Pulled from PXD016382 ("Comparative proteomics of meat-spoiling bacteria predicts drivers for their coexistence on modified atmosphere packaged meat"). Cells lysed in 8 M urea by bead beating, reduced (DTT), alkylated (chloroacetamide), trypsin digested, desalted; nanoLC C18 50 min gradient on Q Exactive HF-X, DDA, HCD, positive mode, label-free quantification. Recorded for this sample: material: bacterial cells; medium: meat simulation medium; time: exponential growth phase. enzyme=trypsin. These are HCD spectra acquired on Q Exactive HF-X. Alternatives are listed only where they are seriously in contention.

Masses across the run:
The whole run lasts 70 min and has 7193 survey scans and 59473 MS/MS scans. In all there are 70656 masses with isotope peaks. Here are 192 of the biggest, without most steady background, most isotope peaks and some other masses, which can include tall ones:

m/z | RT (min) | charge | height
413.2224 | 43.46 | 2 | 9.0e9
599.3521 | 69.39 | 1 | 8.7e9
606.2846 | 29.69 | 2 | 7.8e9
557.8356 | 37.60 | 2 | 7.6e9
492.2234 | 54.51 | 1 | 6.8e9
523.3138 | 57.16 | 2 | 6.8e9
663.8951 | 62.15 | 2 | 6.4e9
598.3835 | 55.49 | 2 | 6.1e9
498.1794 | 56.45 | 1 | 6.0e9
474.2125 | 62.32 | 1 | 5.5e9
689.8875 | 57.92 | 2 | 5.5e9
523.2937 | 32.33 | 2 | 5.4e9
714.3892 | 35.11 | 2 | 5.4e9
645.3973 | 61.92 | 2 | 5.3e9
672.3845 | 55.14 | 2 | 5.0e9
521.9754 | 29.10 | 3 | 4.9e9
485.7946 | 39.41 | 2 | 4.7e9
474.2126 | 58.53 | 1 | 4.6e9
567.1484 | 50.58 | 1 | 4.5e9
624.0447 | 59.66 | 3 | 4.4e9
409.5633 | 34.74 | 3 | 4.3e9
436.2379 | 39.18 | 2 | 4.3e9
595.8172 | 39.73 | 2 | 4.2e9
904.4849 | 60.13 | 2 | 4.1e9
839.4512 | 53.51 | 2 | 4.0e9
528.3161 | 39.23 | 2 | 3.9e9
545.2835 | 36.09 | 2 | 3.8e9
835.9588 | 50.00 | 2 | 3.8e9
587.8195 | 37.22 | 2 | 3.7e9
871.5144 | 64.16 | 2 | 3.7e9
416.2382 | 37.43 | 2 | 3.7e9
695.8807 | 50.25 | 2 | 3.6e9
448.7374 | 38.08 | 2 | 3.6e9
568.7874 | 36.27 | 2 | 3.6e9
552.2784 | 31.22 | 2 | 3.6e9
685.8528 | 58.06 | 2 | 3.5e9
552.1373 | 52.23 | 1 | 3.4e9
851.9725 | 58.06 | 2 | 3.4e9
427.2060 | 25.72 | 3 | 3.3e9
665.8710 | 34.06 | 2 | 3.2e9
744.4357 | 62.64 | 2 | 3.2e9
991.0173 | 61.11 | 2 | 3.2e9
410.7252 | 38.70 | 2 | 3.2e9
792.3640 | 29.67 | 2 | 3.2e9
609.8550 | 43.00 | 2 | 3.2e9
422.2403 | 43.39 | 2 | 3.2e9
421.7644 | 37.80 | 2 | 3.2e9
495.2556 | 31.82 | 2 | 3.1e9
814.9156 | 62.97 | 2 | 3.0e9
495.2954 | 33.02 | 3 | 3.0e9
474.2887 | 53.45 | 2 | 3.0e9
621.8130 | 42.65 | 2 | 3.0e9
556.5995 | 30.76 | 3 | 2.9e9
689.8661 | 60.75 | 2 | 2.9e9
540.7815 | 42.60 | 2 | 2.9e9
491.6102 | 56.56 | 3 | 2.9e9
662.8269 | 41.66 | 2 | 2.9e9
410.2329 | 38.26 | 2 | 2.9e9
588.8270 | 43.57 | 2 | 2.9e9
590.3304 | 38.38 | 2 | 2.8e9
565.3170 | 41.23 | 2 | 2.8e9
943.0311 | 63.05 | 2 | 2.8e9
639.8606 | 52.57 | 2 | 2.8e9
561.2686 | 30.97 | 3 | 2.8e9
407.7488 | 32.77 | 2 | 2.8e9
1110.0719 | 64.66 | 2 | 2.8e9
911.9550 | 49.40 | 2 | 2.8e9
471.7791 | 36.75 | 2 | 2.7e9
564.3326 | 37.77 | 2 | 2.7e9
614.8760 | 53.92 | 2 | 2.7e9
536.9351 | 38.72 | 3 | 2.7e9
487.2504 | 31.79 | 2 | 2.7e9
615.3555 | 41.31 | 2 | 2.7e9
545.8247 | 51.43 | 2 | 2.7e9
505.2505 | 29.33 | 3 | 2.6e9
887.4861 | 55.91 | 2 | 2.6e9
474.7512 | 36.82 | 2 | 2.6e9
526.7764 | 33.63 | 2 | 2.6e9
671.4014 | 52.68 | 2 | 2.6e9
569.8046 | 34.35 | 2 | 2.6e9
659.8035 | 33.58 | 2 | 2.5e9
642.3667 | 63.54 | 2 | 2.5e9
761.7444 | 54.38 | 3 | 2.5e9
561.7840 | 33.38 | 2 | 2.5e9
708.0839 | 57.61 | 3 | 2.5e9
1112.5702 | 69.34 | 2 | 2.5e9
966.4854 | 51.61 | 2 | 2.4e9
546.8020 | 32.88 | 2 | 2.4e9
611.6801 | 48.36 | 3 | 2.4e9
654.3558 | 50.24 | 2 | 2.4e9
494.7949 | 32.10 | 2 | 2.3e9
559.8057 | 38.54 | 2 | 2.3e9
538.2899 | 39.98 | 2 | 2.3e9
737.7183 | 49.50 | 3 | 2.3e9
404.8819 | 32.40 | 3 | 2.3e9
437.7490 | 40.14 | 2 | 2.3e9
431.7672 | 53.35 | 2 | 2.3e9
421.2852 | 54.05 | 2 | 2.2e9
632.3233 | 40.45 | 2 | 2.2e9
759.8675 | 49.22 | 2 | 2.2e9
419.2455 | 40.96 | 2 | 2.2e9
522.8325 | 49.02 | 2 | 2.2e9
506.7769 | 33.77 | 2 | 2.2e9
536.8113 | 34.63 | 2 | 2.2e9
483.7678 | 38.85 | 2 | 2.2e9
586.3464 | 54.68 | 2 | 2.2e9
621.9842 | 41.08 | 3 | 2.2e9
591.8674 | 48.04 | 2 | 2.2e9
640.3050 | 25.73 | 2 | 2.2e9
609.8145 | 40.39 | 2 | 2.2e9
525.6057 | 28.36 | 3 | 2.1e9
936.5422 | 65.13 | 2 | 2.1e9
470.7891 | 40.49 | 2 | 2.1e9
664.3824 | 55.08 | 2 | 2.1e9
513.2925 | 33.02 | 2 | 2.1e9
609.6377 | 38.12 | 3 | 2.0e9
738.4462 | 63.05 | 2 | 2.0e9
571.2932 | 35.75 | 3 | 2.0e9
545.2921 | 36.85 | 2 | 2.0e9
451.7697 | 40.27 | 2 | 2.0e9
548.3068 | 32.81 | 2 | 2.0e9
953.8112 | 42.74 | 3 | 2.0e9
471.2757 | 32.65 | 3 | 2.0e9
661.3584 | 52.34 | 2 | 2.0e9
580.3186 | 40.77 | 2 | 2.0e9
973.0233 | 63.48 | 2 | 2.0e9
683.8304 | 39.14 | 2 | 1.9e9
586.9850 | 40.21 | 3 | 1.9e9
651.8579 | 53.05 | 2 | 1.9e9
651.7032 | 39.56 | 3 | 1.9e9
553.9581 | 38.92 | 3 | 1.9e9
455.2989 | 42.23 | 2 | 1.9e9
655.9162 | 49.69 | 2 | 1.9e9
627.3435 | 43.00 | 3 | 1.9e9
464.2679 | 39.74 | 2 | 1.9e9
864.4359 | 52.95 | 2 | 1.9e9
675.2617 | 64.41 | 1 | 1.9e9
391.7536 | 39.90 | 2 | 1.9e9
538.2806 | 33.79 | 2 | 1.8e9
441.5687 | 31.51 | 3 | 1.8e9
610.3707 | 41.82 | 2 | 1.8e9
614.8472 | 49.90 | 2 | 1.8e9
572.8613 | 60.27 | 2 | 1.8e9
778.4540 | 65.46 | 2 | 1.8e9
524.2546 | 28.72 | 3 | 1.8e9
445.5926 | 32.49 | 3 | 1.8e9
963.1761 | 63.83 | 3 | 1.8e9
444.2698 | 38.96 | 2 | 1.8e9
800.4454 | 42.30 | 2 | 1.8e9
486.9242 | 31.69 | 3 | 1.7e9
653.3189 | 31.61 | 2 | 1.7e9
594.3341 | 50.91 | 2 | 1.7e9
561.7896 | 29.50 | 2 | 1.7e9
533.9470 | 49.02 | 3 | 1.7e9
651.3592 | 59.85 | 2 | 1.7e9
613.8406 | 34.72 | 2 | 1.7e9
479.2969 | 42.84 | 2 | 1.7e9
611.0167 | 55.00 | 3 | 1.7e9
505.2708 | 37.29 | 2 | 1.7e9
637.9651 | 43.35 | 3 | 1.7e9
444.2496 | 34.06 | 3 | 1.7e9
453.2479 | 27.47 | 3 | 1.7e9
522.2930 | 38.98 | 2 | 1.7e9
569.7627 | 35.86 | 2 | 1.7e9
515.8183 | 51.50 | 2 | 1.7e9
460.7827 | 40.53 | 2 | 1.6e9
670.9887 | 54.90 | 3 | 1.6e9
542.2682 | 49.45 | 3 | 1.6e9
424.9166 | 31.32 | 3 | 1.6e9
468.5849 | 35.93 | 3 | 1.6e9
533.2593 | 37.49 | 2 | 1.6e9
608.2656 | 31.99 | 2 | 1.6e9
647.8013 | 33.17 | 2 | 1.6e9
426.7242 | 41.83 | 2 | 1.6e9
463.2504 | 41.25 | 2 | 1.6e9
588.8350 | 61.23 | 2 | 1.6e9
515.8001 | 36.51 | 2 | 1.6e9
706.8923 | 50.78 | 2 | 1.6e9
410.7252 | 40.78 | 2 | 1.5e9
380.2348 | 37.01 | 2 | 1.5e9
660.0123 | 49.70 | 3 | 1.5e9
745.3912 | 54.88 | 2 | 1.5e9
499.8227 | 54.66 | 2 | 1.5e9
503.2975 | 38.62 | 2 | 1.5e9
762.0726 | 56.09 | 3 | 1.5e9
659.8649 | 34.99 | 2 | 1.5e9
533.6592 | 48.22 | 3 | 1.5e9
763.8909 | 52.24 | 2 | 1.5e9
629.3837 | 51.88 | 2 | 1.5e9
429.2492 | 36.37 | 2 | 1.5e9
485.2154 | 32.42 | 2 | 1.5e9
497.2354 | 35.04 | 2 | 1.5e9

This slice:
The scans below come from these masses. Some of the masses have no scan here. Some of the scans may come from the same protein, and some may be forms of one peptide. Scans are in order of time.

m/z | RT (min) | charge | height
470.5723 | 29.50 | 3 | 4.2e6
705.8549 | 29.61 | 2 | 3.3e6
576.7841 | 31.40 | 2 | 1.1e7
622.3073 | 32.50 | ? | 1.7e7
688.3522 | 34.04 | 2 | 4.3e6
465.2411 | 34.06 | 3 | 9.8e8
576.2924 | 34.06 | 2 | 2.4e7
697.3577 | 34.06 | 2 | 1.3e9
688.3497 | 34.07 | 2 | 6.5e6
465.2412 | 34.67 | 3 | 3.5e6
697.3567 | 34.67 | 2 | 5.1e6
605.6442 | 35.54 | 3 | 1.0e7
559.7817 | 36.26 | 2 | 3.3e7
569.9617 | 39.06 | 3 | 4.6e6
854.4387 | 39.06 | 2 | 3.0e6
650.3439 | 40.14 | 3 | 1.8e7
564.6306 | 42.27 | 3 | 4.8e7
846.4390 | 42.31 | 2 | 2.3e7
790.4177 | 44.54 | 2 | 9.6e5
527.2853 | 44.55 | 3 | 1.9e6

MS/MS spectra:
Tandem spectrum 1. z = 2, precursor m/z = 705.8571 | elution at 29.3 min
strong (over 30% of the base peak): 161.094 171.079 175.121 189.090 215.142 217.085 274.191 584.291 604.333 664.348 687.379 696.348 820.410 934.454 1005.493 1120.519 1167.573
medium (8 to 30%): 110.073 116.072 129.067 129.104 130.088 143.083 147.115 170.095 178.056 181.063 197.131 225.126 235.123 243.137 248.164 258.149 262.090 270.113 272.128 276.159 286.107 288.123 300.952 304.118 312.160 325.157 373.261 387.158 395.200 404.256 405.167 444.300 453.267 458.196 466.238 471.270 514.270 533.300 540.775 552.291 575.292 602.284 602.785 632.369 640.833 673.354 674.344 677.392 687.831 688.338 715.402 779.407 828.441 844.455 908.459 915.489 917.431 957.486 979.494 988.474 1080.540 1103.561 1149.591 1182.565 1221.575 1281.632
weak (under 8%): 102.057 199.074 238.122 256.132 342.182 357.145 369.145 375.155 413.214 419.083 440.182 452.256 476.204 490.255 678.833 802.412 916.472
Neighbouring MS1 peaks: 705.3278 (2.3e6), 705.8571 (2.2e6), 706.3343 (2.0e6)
Plausible peptides:
  ELSTAEM[+15.9949]VEKEK selected as M+1	99%
From: Large ribosomal subunit protein uL29 (rpmC, A0A2R7ZTN3)
Identified fragments:
- y1, 147.12
- y2, 276.16
- y3, 404.26
- y4, 533.30
- y5, 632.37
- y6, 779.41
- y7, 908.46
- y8, 979.49
- y9, 1080.54
- y9++, 540.78
- y10, 1167.57
- y10++, 584.29
- y11++, 640.83
- b2, 243.14
- y1-H2O, 129.10
- y1-NH3, 130.09
- y2-H2O, 258.15
- y7-CH4SO, 844.46
- y8-CH4SO, 915.49
- y10-CH4SO++, 552.29
- b2-H2O, 225.13
- b3-H2O, 312.16
- b4-H2O, 413.21
- a1, 102.06
- a2, 215.14
- parent-CH4SO++, 673.35
- parent-H2O++, 696.35

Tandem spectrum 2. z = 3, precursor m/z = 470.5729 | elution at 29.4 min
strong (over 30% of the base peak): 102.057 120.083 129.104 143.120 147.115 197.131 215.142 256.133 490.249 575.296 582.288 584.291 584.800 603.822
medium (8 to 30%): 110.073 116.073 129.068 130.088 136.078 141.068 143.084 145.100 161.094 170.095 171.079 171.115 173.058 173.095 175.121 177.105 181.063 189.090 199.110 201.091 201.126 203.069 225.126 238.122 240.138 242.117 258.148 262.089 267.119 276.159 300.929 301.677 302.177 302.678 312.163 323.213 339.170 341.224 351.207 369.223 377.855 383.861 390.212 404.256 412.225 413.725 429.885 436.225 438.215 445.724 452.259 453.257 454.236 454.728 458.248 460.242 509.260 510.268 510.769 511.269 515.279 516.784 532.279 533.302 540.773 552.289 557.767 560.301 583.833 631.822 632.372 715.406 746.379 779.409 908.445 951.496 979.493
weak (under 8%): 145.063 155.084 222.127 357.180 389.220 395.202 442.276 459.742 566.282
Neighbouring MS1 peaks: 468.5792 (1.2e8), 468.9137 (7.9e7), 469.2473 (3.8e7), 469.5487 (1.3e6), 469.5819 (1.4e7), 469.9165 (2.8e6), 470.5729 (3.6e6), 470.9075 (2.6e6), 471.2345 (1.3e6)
Plausible peptides:
  ELSTAEM[+15.9949]VEKEK	99%
From: Large ribosomal subunit protein uL29 (rpmC, A0A2R7ZTN3)
Identified fragments:
- y1, 147.12
- y2, 276.16
- y3, 404.26
- y4, 533.30
- y5, 632.37
- y6, 779.41
- y6++, 390.21
- y7, 908.45
- y7++, 454.73
- y8, 979.49
- y8++, 490.25
- y9++, 540.77
- y10++, 584.29
- y1-H2O, 129.10
- y1-NH3, 130.09
- y2-H2O, 258.15
- y6-CH4SO, 715.41
- y7-H2O++, 445.72
- y8-CH4SO++, 458.25
- y10-CH4SO++, 552.29
- y11-H2O++, 631.82
- b2-H2O, 225.13
- b3-H2O, 312.16
- a1, 102.06
- a2, 215.14
- a3, 302.18

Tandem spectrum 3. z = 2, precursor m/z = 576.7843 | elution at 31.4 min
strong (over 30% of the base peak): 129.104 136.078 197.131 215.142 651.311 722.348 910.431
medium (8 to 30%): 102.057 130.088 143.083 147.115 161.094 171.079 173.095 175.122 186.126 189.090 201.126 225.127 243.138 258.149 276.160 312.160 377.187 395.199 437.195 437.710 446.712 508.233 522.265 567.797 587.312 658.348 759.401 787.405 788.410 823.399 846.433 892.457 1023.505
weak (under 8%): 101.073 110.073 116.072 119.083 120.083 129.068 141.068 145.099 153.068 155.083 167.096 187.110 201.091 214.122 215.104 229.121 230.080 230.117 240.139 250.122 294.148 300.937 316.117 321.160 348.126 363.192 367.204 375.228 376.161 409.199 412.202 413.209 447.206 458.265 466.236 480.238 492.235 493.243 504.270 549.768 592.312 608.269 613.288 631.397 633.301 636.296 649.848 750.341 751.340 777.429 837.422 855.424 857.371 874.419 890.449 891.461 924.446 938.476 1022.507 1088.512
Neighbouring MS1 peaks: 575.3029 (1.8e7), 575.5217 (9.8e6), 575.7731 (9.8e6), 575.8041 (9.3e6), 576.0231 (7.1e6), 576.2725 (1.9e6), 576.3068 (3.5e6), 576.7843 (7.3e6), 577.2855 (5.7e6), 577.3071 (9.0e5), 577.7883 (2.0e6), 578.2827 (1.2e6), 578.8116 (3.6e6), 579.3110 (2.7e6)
Relative to scan 2, the neutral mass is about 257.14 Da lighter. Shared peaks include scan 2's y1 and y2. Moved by the same mass, divided by the ion's charge: scan 2's y5 to 375.23 (y3 here), y6 to 522.27 (y4 here), y7 to 651.31 (y5 here), y8 to 722.35 (y6 here), y9++ to 412.20 (y7++ here).
Plausible peptides:
  ELSTAEM[+15.9949]VEK	99%
From: Large ribosomal subunit protein uL29 (rpmC, A0A2R7ZTN3)
Identified fragments:
- y1, 147.12
- y2, 276.16
- y3, 375.23
- y4, 522.27
- y5, 651.31
- y6, 722.35
- y7, 823.40
- y7++, 412.20
- y8, 910.43
- b2, 243.14
- y1-H2O, 129.10
- y1-NH3, 130.09
- y2-H2O, 258.15
- y4-CH4SO, 458.27
- y5-CH4SO, 587.31
- y5-H2O, 633.30
- y6-CH4SO, 658.35
- y7-CH4SO, 759.40
- y8-CH4SO, 846.43
- y8-H2O++, 446.71
- y8-NH3++, 447.21
- b2-H2O, 225.13
- b3-H2O, 312.16
- b4-H2O, 413.21
- b6-H2O, 613.29
- a1, 102.06
- a2, 215.14
- int(TA-CO), 145.10
- int(TA-H2O), 155.08
- int(ST-CO), 161.09
- int(ST-H2O), 171.08
- int(TA), 173.10
- int(ST), 189.09
- int(AE), 201.09
- int(LS), 201.13
- int(VE), 229.12
- int(AEM[+15.9949]), 348.13
- int(EM[+15.9949]V), 376.16

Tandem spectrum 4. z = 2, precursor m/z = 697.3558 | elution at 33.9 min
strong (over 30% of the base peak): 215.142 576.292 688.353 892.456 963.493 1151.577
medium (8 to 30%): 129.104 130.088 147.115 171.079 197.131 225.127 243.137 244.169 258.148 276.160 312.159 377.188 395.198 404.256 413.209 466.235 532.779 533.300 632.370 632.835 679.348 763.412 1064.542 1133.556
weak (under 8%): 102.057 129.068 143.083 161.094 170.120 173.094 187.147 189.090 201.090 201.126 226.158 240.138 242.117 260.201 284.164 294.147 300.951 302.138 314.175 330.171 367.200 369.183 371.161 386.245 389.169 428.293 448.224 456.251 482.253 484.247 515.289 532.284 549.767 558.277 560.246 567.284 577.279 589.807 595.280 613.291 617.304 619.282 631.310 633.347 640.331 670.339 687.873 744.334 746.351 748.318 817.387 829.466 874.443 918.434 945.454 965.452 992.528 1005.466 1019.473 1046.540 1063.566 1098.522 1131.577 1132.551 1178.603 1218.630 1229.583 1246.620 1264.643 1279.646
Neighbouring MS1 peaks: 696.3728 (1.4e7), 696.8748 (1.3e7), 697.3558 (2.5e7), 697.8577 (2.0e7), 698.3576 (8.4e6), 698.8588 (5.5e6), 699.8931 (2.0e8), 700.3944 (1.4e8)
Relative to scan 2, this peptide measures about 16.00 Da lighter. Shared peaks include scan 2's y1, y2, y3, y4 and y5. Shifted by that mass, divided by the ion's charge: scan 2's y6 to 763.41, y7 to 892.46, y8 to 963.49, y8++ to 482.25, y9++ to 532.78.
Plausible peptides:
  ELSTAEMVEKEK	99%
From: Large ribosomal subunit protein uL29 (rpmC, A0A2R7ZTN3)
Identified fragments:
- y1, 147.12
- y2, 276.16
- y3, 404.26
- y4, 533.30
- y5, 632.37
- y6, 763.41
- y7, 892.46
- y8, 963.49
- y8++, 482.25
- y9, 1064.54
- y9++, 532.78
- y10, 1151.58
- y10++, 576.29
- y11++, 632.84
- b2, 243.14
- b3, 330.17
- y1-H2O, 129.10
- y1-NH3, 130.09
- y2-H2O, 258.15
- y3-H2O, 386.25
- y4-H2O, 515.29
- y7-H2O, 874.44
- y9-H2O, 1046.54
- y10-H2O, 1133.56
- y10-H2O++, 567.28
- b2-H2O, 225.13
- b3-H2O, 312.16
- b4-H2O, 413.21
- b5-H2O, 484.25
- b6-H2O, 613.29
- b7-H2O, 744.33
- b11-H2O, 1229.58
- a1, 102.06
- a2, 215.14
- parent-H2O++, 688.35
- int(ST-CO), 161.09
- int(ST-H2O), 171.08
- int(TA), 173.09
- int(ST), 189.09
- int(AE), 201.09
- int(LS), 201.13
- int(TAE), 302.14
- int(STAE), 389.17

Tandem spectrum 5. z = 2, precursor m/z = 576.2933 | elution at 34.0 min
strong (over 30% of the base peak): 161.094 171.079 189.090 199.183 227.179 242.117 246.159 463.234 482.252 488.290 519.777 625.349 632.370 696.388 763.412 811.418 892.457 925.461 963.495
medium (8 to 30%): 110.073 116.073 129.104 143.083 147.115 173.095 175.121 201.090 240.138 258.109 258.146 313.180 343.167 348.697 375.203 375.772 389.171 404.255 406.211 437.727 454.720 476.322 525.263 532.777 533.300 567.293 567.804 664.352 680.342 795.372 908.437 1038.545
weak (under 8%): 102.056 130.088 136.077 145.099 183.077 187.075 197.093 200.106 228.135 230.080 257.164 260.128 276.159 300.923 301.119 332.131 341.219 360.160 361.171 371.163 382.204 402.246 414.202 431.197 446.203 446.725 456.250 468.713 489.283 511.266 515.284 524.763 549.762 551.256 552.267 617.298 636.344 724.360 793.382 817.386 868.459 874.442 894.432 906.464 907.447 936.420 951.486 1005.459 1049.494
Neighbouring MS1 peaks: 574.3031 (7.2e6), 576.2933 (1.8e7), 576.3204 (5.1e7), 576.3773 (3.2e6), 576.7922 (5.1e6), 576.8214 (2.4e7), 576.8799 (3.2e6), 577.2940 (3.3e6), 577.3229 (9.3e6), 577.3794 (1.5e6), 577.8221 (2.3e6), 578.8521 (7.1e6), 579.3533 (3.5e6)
Relative to scan 4, the neutral mass is about 242.12 Da lighter. The two peak together, so the shorter may have broken off the longer in the ion source. Recurring here: scan 4's y3, y4, y5, y6, y7, y8, y8++ and y9++.
Plausible peptides:
  STAEMVEKEK	99%
From: Large ribosomal subunit protein uL29 (rpmC, A0A2R7ZTN3)
Identified fragments:
- y1, 147.12
- y2, 276.16
- y3, 404.26
- y4, 533.30
- y5, 632.37
- y6, 763.41
- y7, 892.46
- y8, 963.50
- y8++, 482.25
- y9++, 532.78
- b2, 189.09
- b3, 260.13
- b4, 389.17
- y1-H2O, 129.10
- y1-NH3, 130.09
- y2-H2O, 258.15
- y4-H2O, 515.28
- y7-H2O, 874.44
- y7-H2O++, 437.73
- b2-H2O, 171.08
- b3-H2O, 242.12
- b4-H2O, 371.16
- a2, 161.09
- int(AEM), 332.13
- imm E, 102.06

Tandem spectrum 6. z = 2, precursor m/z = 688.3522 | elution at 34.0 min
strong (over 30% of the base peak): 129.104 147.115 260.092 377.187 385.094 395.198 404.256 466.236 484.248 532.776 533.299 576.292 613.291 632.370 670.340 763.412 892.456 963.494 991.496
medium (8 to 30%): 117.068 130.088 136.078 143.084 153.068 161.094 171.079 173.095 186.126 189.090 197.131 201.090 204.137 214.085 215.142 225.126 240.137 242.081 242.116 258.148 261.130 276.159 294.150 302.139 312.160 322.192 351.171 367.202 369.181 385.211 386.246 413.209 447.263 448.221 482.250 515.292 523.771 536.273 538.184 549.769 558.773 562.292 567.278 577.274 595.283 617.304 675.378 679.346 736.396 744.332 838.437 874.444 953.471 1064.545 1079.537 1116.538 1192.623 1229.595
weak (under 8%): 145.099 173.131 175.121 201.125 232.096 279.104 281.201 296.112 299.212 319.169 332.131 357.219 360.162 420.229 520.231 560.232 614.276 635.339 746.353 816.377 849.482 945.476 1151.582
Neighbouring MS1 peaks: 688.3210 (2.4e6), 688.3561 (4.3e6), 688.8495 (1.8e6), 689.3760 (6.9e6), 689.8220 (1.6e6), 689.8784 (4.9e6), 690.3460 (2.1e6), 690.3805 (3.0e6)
Relative to scan 4, the neutral mass is about 18.01 Da lighter. The peaks in common include that scan's y6, y7, y8, y8++, y9, y9++, y10 and y10++. Shifted by that mass: scan 4's b2 to 225.13, b3 to 312.16.
Plausible peptides:
  [-18.0106]-ELSTAEMVEKEK	75%
  anything else	25%
From: Large ribosomal subunit protein uL29 (rpmC, A0A2R7ZTN3), if the peptide is right
Identified fragments:
- y1, 147.12
- y2, 276.16
- y3, 404.26
- y4, 533.30
- y5, 632.37
- y6, 763.41
- y7, 892.46
- y8, 963.49
- y8++, 482.25
- y9, 1064.55
- y9++, 532.78
- y10, 1151.58
- y10++, 576.29
- b2, 225.13
- b3, 312.16
- b4, 413.21
- b5, 484.25
- b6, 613.29
- b7, 744.33
- b11, 1229.60
- y1-H2O, 129.10
- y1-NH3, 130.09
- y2-H2O, 258.15
- y3-H2O, 386.25
- y4-H2O, 515.29
- y7-H2O, 874.44
- y8-H2O, 945.48
- y9-H2O++, 523.77
- b3-H2O, 294.15
- b4-H2O, 395.20
- b5-H2O, 466.24
- b6-H2O, 595.28
- a2, 197.13
- a4, 385.21
- parent-H2O++, 679.35
- int(TA-CO), 145.10
- int(ST-CO), 161.09
- int(ST-H2O), 171.08
- int(TA), 173.10
- int(LS-CO), 173.13
- int(ST), 189.09
- int(AE), 201.09
- int(LS), 201.13
- int(TAE), 302.14
- int(AEM), 332.13
- int(VEK), 357.22
- int(EMV), 360.16

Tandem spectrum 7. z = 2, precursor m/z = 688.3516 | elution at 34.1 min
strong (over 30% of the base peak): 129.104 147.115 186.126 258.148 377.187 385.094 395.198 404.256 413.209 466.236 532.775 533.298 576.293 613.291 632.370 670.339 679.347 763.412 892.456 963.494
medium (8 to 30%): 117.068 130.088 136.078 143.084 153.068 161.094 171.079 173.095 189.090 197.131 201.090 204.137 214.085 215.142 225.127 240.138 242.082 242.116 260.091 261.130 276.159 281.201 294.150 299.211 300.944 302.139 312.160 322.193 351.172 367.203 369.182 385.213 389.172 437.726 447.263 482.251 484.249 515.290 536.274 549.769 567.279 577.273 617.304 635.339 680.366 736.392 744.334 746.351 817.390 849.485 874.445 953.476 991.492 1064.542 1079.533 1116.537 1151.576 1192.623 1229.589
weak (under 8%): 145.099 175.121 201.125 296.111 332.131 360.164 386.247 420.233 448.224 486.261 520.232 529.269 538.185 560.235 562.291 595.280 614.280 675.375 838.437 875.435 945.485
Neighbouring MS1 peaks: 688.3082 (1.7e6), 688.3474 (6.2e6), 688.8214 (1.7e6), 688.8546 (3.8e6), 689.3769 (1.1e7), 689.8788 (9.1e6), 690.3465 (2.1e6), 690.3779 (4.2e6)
Relative to scan 4, the neutral mass is about 18.01 Da lighter. Shared peaks include scan 4's y6, y7, y8, y8++, y9, y9++, y10 and y10++. Moved by the same mass: that scan's b2 to 225.13, b3 to 312.16.
Plausible peptides:
  [-18.0106]-ELSTAEMVEKEK	75%
  anything else	25%
From: Large ribosomal subunit protein uL29 (rpmC, A0A2R7ZTN3), if the peptide is right
Identified fragments:
- y1, 147.12
- y2, 276.16
- y3, 404.26
- y4, 533.30
- y5, 632.37
- y6, 763.41
- y7, 892.46
- y8, 963.49
- y8++, 482.25
- y9, 1064.54
- y9++, 532.78
- y10, 1151.58
- y10++, 576.29
- b2, 225.13
- b3, 312.16
- b4, 413.21
- b5, 484.25
- b6, 613.29
- b7, 744.33
- b11, 1229.59
- y1-H2O, 129.10
- y1-NH3, 130.09
- y2-H2O, 258.15
- y3-H2O, 386.25
- y4-H2O, 515.29
- y7-H2O, 874.45
- y7-NH3, 875.44
- y7-H2O++, 437.73
- y8-H2O, 945.49
- b3-H2O, 294.15
- b4-H2O, 395.20
- b5-H2O, 466.24
- b6-H2O, 595.28
- a2, 197.13
- a4, 385.21
- parent-H2O++, 679.35
- int(TA-CO), 145.10
- int(ST-CO), 161.09
- int(ST-H2O), 171.08
- int(TA), 173.10
- int(ST), 189.09
- int(AE), 201.09
- int(LS), 201.13
- int(TAE), 302.14
- int(AEM), 332.13
- int(EMV), 360.16
- int(STAE), 389.17
- int(VEKE), 486.26

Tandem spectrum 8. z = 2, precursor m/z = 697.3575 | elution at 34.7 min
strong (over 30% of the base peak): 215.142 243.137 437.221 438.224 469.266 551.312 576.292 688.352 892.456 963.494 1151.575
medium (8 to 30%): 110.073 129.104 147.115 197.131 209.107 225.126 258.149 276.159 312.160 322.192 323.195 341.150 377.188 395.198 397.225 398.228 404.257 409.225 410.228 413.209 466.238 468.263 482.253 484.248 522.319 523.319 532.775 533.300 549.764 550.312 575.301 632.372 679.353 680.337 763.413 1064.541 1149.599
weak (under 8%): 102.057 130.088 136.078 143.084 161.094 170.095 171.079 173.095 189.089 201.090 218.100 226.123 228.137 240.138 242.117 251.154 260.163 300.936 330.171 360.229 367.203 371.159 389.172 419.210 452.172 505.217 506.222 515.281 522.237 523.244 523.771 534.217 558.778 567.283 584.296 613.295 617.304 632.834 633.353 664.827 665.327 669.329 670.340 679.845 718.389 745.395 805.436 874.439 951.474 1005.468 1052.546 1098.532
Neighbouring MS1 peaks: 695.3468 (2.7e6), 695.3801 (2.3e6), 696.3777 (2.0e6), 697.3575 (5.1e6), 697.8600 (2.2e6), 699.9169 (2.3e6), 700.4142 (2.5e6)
Same precursor as scan 4. The peaks in common include that scan's y7, y8, y8++, y9, y9++, y10, y10++ and y11++.
Plausible peptides:
  ELSTAEMVEKEK	99%
From: Large ribosomal subunit protein uL29 (rpmC, A0A2R7ZTN3)
Identified fragments:
- y1, 147.12
- y2, 276.16
- y3, 404.26
- y4, 533.30
- y5, 632.37
- y6, 763.41
- y7, 892.46
- y8, 963.49
- y8++, 482.25
- y9, 1064.54
- y9++, 532.78
- y10, 1151.58
- y10++, 576.29
- y11++, 632.83
- b2, 243.14
- b3, 330.17
- y1-H2O, 129.10
- y1-NH3, 130.09
- y2-H2O, 258.15
- y6-H2O, 745.40
- y7-H2O, 874.44
- y9-H2O++, 523.77
- y10-H2O++, 567.28
- b2-H2O, 225.13
- b3-H2O, 312.16
- b4-H2O, 413.21
- b5-H2O, 484.25
- b6-H2O, 613.30
- a1, 102.06
- a2, 215.14
- parent-H2O++, 688.35
- int(ST-CO), 161.09
- int(ST-H2O), 171.08
- int(TA), 173.10
- int(ST), 189.09
- int(AE), 201.09
- int(STAE), 389.17

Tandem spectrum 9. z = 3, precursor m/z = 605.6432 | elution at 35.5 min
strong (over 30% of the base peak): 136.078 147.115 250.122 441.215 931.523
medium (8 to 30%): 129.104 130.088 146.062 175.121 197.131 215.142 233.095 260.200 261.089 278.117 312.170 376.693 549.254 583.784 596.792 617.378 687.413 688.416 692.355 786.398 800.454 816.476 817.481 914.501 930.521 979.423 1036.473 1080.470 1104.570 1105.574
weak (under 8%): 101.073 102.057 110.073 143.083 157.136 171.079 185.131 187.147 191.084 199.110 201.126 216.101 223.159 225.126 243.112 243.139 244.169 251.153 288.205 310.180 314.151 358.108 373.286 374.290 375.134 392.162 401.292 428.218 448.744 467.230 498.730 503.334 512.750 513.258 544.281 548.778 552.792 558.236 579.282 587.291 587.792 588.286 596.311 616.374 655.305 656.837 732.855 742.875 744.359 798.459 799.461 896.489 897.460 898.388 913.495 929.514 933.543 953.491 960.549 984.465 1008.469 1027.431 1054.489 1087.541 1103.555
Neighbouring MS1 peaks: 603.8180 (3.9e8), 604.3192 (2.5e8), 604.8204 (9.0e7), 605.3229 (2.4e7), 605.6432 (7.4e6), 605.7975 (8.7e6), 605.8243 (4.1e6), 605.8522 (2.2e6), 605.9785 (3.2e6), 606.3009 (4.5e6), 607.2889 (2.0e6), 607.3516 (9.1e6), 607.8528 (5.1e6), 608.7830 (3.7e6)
Plausible peptides:
  ELSTAEMVEKEKEYK selected as M+1	85%
  anything else	15%
From: Large ribosomal subunit protein uL29 (rpmC, A0A2R7ZTN3)
Identified fragments:
- y1, 147.12
- y2, 310.18
- y10++, 656.84
- y11++, 692.36
- y12++, 742.88
- y13++, 786.40
- b2, 243.14
- y1-H2O, 129.10
- y1-NH3, 130.09
- b2-H2O, 225.13
- b13-NH3++, 744.36
- a1, 102.06
- a2, 215.14
- imm Y, 136.08

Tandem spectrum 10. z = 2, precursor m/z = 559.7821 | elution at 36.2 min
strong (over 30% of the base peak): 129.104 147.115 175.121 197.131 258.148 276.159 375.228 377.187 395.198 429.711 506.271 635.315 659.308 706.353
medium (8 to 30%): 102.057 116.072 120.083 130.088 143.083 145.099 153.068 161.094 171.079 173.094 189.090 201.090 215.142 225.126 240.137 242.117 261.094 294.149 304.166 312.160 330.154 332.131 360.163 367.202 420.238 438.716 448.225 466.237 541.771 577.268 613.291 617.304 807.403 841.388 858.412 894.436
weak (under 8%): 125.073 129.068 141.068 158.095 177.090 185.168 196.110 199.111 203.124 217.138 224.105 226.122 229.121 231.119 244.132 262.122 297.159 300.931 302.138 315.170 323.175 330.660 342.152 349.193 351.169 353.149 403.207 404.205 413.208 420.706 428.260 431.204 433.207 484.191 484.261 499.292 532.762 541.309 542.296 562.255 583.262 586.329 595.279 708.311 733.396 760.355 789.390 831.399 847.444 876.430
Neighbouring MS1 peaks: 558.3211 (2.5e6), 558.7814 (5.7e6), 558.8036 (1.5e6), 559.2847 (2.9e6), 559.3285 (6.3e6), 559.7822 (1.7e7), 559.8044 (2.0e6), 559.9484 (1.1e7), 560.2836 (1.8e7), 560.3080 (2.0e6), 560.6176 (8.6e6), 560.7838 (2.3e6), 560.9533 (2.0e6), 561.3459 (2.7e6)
Compared with scan 3, the neutral mass is about 34.00 Da lighter. The peaks in common include scan 3's y1, y2 and y3.
Plausible peptides:
  [-18.0106]-ELSTAEMVEK	75%
  anything else	25%
From: Large ribosomal subunit protein uL29 (rpmC, A0A2R7ZTN3), if the peptide is right
Identified fragments:
- y1, 147.12
- y2, 276.16
- y3, 375.23
- y4, 506.27
- y5, 635.32
- y6, 706.35
- y7, 807.40
- y7++, 404.21
- y8, 894.44
- b2, 225.13
- b3, 312.16
- b4, 413.21
- b6, 613.29
- y1-H2O, 129.10
- y1-NH3, 130.09
- y2-H2O, 258.15
- y5-H2O, 617.30
- y7-H2O, 789.39
- y8-H2O, 876.43
- y8-H2O++, 438.72
- b3-H2O, 294.15
- b4-H2O, 395.20
- b5-H2O, 466.24
- b6-H2O, 595.28
- a2, 197.13
- int(TA-CO), 145.10
- int(ST-CO), 161.09
- int(ST-H2O), 171.08
- int(TA), 173.09
- int(ST), 189.09
- int(AE), 201.09
- int(MV-CO), 203.12
- int(VE), 229.12
- int(MV), 231.12
- int(EM), 261.09
- int(TAE), 302.14
- int(AEM), 332.13
- int(EMV-H2O), 342.15
- int(EMV), 360.16
- int(AEMV), 431.20
- imm E, 102.06

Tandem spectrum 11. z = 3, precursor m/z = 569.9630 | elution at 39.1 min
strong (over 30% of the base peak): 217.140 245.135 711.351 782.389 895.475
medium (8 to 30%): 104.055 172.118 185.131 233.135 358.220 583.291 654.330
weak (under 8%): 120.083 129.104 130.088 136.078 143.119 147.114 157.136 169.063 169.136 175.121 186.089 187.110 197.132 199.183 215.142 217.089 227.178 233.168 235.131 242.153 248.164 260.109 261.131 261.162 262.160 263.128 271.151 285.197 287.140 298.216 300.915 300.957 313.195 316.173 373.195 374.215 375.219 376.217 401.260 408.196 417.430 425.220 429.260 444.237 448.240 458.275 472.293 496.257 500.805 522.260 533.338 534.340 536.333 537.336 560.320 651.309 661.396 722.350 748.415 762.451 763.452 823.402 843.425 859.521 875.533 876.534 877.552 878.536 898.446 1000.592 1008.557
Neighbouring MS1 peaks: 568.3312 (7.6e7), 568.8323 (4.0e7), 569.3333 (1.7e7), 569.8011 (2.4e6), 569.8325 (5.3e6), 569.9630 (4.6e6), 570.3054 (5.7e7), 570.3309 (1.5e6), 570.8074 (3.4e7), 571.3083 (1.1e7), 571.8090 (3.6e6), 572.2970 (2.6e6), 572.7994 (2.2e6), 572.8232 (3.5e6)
Against scan 3, the neutral mass is about 555.31 Da heavier. Shared peaks include that scan's y1, y3, y4, y5, y6 and y7.
Plausible peptides:
  ANELKELSTAEM[+15.9949]VEK	90%
From: Large ribosomal subunit protein uL29 (rpmC, A0A2R7ZTN3)
Identified fragments:
- y1, 147.11
- y3, 375.22
- y4, 522.26
- y5, 651.31
- y6, 722.35
- y7, 823.40
- b2, 186.09
- y1-H2O, 129.10
- y1-NH3, 130.09
- b2-NH3, 169.06
- a3, 287.14
- imm M, 104.06

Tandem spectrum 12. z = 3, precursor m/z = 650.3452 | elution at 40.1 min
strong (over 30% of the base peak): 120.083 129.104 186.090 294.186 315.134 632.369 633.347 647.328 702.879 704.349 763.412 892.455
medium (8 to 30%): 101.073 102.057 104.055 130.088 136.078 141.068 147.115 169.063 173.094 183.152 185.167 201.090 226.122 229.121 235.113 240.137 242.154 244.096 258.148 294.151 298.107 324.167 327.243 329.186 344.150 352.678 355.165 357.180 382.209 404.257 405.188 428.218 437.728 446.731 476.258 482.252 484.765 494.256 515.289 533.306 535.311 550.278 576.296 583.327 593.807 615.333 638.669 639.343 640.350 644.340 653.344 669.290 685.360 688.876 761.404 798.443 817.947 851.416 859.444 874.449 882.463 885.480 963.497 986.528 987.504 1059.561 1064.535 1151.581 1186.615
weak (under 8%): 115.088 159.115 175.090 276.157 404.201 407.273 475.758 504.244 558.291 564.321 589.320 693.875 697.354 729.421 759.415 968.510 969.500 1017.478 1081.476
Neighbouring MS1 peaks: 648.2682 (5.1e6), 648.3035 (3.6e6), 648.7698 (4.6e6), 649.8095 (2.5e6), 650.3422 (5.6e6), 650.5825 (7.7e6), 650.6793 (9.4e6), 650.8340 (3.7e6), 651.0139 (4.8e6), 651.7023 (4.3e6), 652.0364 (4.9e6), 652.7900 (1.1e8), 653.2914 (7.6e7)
Compared with scan 8, the neutral mass is about 555.31 Da heavier. Shared peaks include scan 8's y5, y6, y7, y8, y8++, y9, y10 and y10++. Moved by the same mass: scan 8's b2 to 798.44 (b7 here), b3 to 885.48 (b8 here).
Plausible peptides:
  ANELKELSTAEMVEKEK	99%
From: Large ribosomal subunit protein uL29 (rpmC, A0A2R7ZTN3)
Identified fragments:
- y1, 147.12
- y2, 276.16
- y3, 404.26
- y4, 533.31
- y5, 632.37
- y6, 763.41
- y6++, 382.21
- y7, 892.46
- y7++, 446.73
- y8, 963.50
- y8++, 482.25
- y9, 1064.54
- y10, 1151.58
- y10++, 576.30
- y12++, 697.35
- y13++, 761.40
- y14++, 817.95
- y15++, 882.46
- b2, 186.09
- b3, 315.13
- b4, 428.22
- b6, 685.36
- b7, 798.44
- b8, 885.48
- b9, 986.53
- b11, 1186.62
- b11++, 593.81
- y1-H2O, 129.10
- y1-NH3, 130.09
- y2-H2O, 258.15
- y4-H2O, 515.29
- y7-H2O, 874.45
- y7-H2O++, 437.73
- b2-NH3, 169.06
- b3-NH3, 298.11
- b9-H2O, 968.51
- b9-NH3, 969.50
- b9-H2O++, 484.77
- parent-H2O+++, 644.34
- int(NEL), 357.18
- imm E, 102.06
- imm M, 104.06

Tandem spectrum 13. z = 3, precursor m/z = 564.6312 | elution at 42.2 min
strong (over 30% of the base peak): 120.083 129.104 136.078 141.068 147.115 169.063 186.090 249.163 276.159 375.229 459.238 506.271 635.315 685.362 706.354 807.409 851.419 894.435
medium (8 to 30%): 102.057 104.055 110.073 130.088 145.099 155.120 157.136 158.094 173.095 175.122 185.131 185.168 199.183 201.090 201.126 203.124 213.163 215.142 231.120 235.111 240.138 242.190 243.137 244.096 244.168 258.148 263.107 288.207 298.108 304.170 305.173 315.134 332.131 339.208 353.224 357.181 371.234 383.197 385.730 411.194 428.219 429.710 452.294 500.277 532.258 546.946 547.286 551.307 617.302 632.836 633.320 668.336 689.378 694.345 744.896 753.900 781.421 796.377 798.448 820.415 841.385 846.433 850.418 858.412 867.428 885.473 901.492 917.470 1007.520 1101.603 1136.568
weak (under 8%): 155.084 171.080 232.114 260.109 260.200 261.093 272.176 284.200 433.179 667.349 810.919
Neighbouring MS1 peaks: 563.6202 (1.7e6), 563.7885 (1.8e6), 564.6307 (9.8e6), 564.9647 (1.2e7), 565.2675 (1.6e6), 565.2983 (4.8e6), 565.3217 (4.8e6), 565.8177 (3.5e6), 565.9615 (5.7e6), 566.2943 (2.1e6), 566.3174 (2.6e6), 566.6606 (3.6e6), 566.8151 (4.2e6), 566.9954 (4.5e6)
Compared with scan 11, this peptide measures about 16.00 Da lighter. The peaks in common include scan 11's b2, y1 and y3. Shifted by that mass: that scan's y4 to 506.27, y5 to 635.32, y6 to 706.35, y7 to 807.41.
Plausible peptides:
  ANELKELSTAEMVEK	99%
From: Large ribosomal subunit protein uL29 (rpmC, A0A2R7ZTN3)
Identified fragments:
- y1, 147.12
- y2, 276.16
- y3, 375.23
- y4, 506.27
- y5, 635.32
- y6, 706.35
- y7, 807.41
- y8, 894.44
- y9, 1007.52
- y10, 1136.57
- y11++, 632.84
- y12++, 689.38
- y13++, 753.90
- y14++, 810.92
- b2, 186.09
- b3, 315.13
- b4, 428.22
- b6, 685.36
- b7, 798.45
- b8, 885.47
- y1-H2O, 129.10
- y1-NH3, 130.09
- y2-H2O, 258.15
- y5-H2O, 617.30
- y13-H2O++, 744.90
- b2-NH3, 169.06
- b3-NH3, 298.11
- b4-NH3, 411.19
- b6-H2O, 667.35
- b6-NH3, 668.34
- b7-NH3, 781.42
- a2, 158.09
- int(AEM), 332.13
- int(ELK-H2O), 353.22
- int(NEL), 357.18
- int(ELK), 371.23
- int(TAEM), 433.18
- int(ELKE), 500.28
- imm E, 102.06
- imm M, 104.06

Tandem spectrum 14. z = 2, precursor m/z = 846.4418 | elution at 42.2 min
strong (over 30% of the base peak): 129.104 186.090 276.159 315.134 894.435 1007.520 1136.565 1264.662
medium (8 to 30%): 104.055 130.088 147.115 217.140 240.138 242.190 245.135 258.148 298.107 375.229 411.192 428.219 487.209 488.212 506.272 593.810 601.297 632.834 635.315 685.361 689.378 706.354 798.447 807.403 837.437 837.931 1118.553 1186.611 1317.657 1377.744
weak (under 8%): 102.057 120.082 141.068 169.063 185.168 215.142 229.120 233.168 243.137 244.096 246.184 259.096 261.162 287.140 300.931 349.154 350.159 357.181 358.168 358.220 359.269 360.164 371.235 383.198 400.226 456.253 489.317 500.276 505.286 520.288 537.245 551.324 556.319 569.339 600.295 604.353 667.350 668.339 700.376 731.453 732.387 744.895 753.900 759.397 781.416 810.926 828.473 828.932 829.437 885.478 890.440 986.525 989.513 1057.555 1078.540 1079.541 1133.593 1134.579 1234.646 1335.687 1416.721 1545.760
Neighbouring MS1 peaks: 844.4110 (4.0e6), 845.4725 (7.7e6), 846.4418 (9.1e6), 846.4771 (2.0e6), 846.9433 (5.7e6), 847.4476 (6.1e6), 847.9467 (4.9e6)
Same neutral mass as scan 13, in a different charge state and at about the same time. Recurring here: scan 13's y7, y8, y9, y10, y11++, y12++, y13++ and y14++.
Plausible peptides:
  ANELKELSTAEMVEK	99%
From: Large ribosomal subunit protein uL29 (rpmC, A0A2R7ZTN3)
Identified fragments:
- y1, 147.12
- y2, 276.16
- y3, 375.23
- y4, 506.27
- y5, 635.32
- y6, 706.35
- y7, 807.40
- y8, 894.44
- y9, 1007.52
- y10, 1136.57
- y11, 1264.66
- y11++, 632.83
- y12, 1377.74
- y12++, 689.38
- y13++, 753.90
- y14++, 810.93
- b2, 186.09
- b3, 315.13
- b4, 428.22
- b5, 556.32
- b6, 685.36
- b7, 798.45
- b8, 885.48
- b9, 986.53
- b11, 1186.61
- b11++, 593.81
- b12, 1317.66
- b13, 1416.72
- b14, 1545.76
- y1-H2O, 129.10
- y1-NH3, 130.09
- y2-H2O, 258.15
- y9-H2O, 989.51
- y10-H2O, 1118.55
- y13-H2O++, 744.90
- b2-NH3, 169.06
- b3-NH3, 298.11
- b4-NH3, 411.19
- b6-H2O, 667.35
- b6-NH3, 668.34
- b7-NH3, 781.42
- a3, 287.14
- a4, 400.23
- parent-H2O++, 837.44
- parent-NH3++, 837.93
- int(EL-CO), 215.14
- int(VE), 229.12
- int(LK), 242.19
- int(EL), 243.14
- int(NE), 244.10
- int(NEL), 357.18
- int(EMV), 360.16
- int(ELK), 371.24
- int(ELKE), 500.28
- imm E, 102.06
- imm M, 104.06
Probable second peptide in the scan: MIITTTNSVENQTIK/2 at m/z 846.96, with b2 245.14, b3 358.22, y10 1133.59, y11 1234.65, y12 1335.69

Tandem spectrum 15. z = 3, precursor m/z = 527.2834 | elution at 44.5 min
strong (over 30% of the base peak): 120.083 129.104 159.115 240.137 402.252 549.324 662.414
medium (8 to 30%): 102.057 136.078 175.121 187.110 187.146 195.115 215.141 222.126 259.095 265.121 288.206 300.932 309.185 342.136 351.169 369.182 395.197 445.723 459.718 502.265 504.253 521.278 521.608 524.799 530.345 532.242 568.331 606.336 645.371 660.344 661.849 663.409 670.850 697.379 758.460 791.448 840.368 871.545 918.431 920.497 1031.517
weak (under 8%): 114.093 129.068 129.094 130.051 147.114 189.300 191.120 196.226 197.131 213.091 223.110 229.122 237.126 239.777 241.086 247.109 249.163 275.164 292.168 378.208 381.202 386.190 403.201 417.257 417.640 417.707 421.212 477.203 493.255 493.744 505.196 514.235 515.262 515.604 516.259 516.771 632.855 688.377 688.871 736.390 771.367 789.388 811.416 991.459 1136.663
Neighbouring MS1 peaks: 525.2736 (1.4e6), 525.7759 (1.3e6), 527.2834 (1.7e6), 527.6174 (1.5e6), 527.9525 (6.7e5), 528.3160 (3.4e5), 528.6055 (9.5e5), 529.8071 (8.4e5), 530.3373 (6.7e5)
Plausible peptides:
  [-18.0106]-EKEYKEELFNLR	75%
  anything else	25%
From: Large ribosomal subunit protein uL29 (rpmC, A0A2R7ZTN3), if the peptide is right
Identified fragments:
- y1, 175.12
- y2, 288.21
- y3, 402.25
- y4, 549.32
- y4++, 275.16
- y5, 662.41
- y6, 791.45
- y7, 920.50
- y8++, 524.80
- y9++, 606.34
- y10++, 670.85
- b2, 240.14
- b3, 369.18
- b4, 532.24
- b5, 660.34
- b6, 789.39
- b6++, 395.20
- b7, 918.43
- b7++, 459.72
- b8, 1031.52
- b8++, 516.26
- y5-NH3, 645.37
- y10-H2O++, 661.85
- b2-H2O, 222.13
- b2-NH3, 223.11
- b3-H2O, 351.17
- b4-H2O, 514.24
- b6-H2O, 771.37
- b6-H2O++, 386.19
- a4, 504.25
- parent-H2O+++, 521.28
- parent-NH3+++, 521.61
- int(EE-H2O), 241.09
- int(EE), 259.10
- int(YK), 292.17
- int(KEY-H2O), 403.20
- int(KEY), 421.21
- imm E, 102.06
- imm F, 120.08
- imm Y, 136.08

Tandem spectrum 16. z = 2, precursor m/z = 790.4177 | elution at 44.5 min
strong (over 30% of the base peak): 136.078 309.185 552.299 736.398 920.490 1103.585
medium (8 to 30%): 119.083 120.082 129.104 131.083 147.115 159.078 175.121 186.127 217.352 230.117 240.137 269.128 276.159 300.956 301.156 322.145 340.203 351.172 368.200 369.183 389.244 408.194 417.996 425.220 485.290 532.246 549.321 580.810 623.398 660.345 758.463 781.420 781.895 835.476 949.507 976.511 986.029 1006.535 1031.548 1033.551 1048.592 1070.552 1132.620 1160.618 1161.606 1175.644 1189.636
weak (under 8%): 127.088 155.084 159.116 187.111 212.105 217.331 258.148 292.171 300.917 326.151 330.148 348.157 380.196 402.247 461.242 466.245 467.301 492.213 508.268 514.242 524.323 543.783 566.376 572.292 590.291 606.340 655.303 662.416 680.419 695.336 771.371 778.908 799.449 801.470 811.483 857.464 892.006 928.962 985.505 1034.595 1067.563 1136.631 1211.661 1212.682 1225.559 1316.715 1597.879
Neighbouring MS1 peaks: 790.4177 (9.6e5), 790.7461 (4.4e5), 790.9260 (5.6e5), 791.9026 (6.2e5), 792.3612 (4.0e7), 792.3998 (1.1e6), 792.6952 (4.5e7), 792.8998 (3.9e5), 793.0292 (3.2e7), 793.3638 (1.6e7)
Plausible peptides: no peptide assigned

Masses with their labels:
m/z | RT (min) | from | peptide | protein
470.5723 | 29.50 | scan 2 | ELSTAEM[+15.9949]VEKEK | rpmC
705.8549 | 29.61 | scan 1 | ELSTAEM[+15.9949]VEKEK selected as M+1 | rpmC
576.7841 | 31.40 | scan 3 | ELSTAEM[+15.9949]VEK | rpmC
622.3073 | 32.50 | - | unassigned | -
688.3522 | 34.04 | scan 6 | [-18.0106]-ELSTAEMVEKEK (uncertain) | rpmC, if the peptide is right
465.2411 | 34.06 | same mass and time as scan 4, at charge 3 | ELSTAEMVEKEK | rpmC
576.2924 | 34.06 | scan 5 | STAEMVEKEK | rpmC
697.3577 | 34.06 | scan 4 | ELSTAEMVEKEK | rpmC
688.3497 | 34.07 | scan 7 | [-18.0106]-ELSTAEMVEKEK (uncertain) | rpmC, if the peptide is right
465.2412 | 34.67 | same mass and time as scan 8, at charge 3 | ELSTAEMVEKEK | rpmC
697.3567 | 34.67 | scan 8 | ELSTAEMVEKEK | rpmC
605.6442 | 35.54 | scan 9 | ELSTAEMVEKEKEYK selected as M+1 | rpmC
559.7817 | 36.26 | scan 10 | [-18.0106]-ELSTAEMVEK (uncertain) | rpmC, if the peptide is right
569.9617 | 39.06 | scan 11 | ANELKELSTAEM[+15.9949]VEK | rpmC
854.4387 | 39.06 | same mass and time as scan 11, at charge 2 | ANELKELSTAEM[+15.9949]VEK | rpmC
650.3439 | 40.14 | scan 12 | ANELKELSTAEMVEKEK | rpmC
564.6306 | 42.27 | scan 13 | ANELKELSTAEMVEK | rpmC
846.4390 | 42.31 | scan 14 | ANELKELSTAEMVEK | rpmC
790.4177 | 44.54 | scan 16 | unassigned | -
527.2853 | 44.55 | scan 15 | [-18.0106]-EKEYKEELFNLR (uncertain) | rpmC, if the peptide is right

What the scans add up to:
- Scans 1, 2, 3, 4, 5, 8, 9, 11, 12, 13 and 14: 6 peptides of Large ribosomal subunit protein uL29 (rpmC, A0A2R7ZTN3). These scans cover residues 3-22 of its 64 residues. Scans 6, 7, 10 and 15 may belong here too.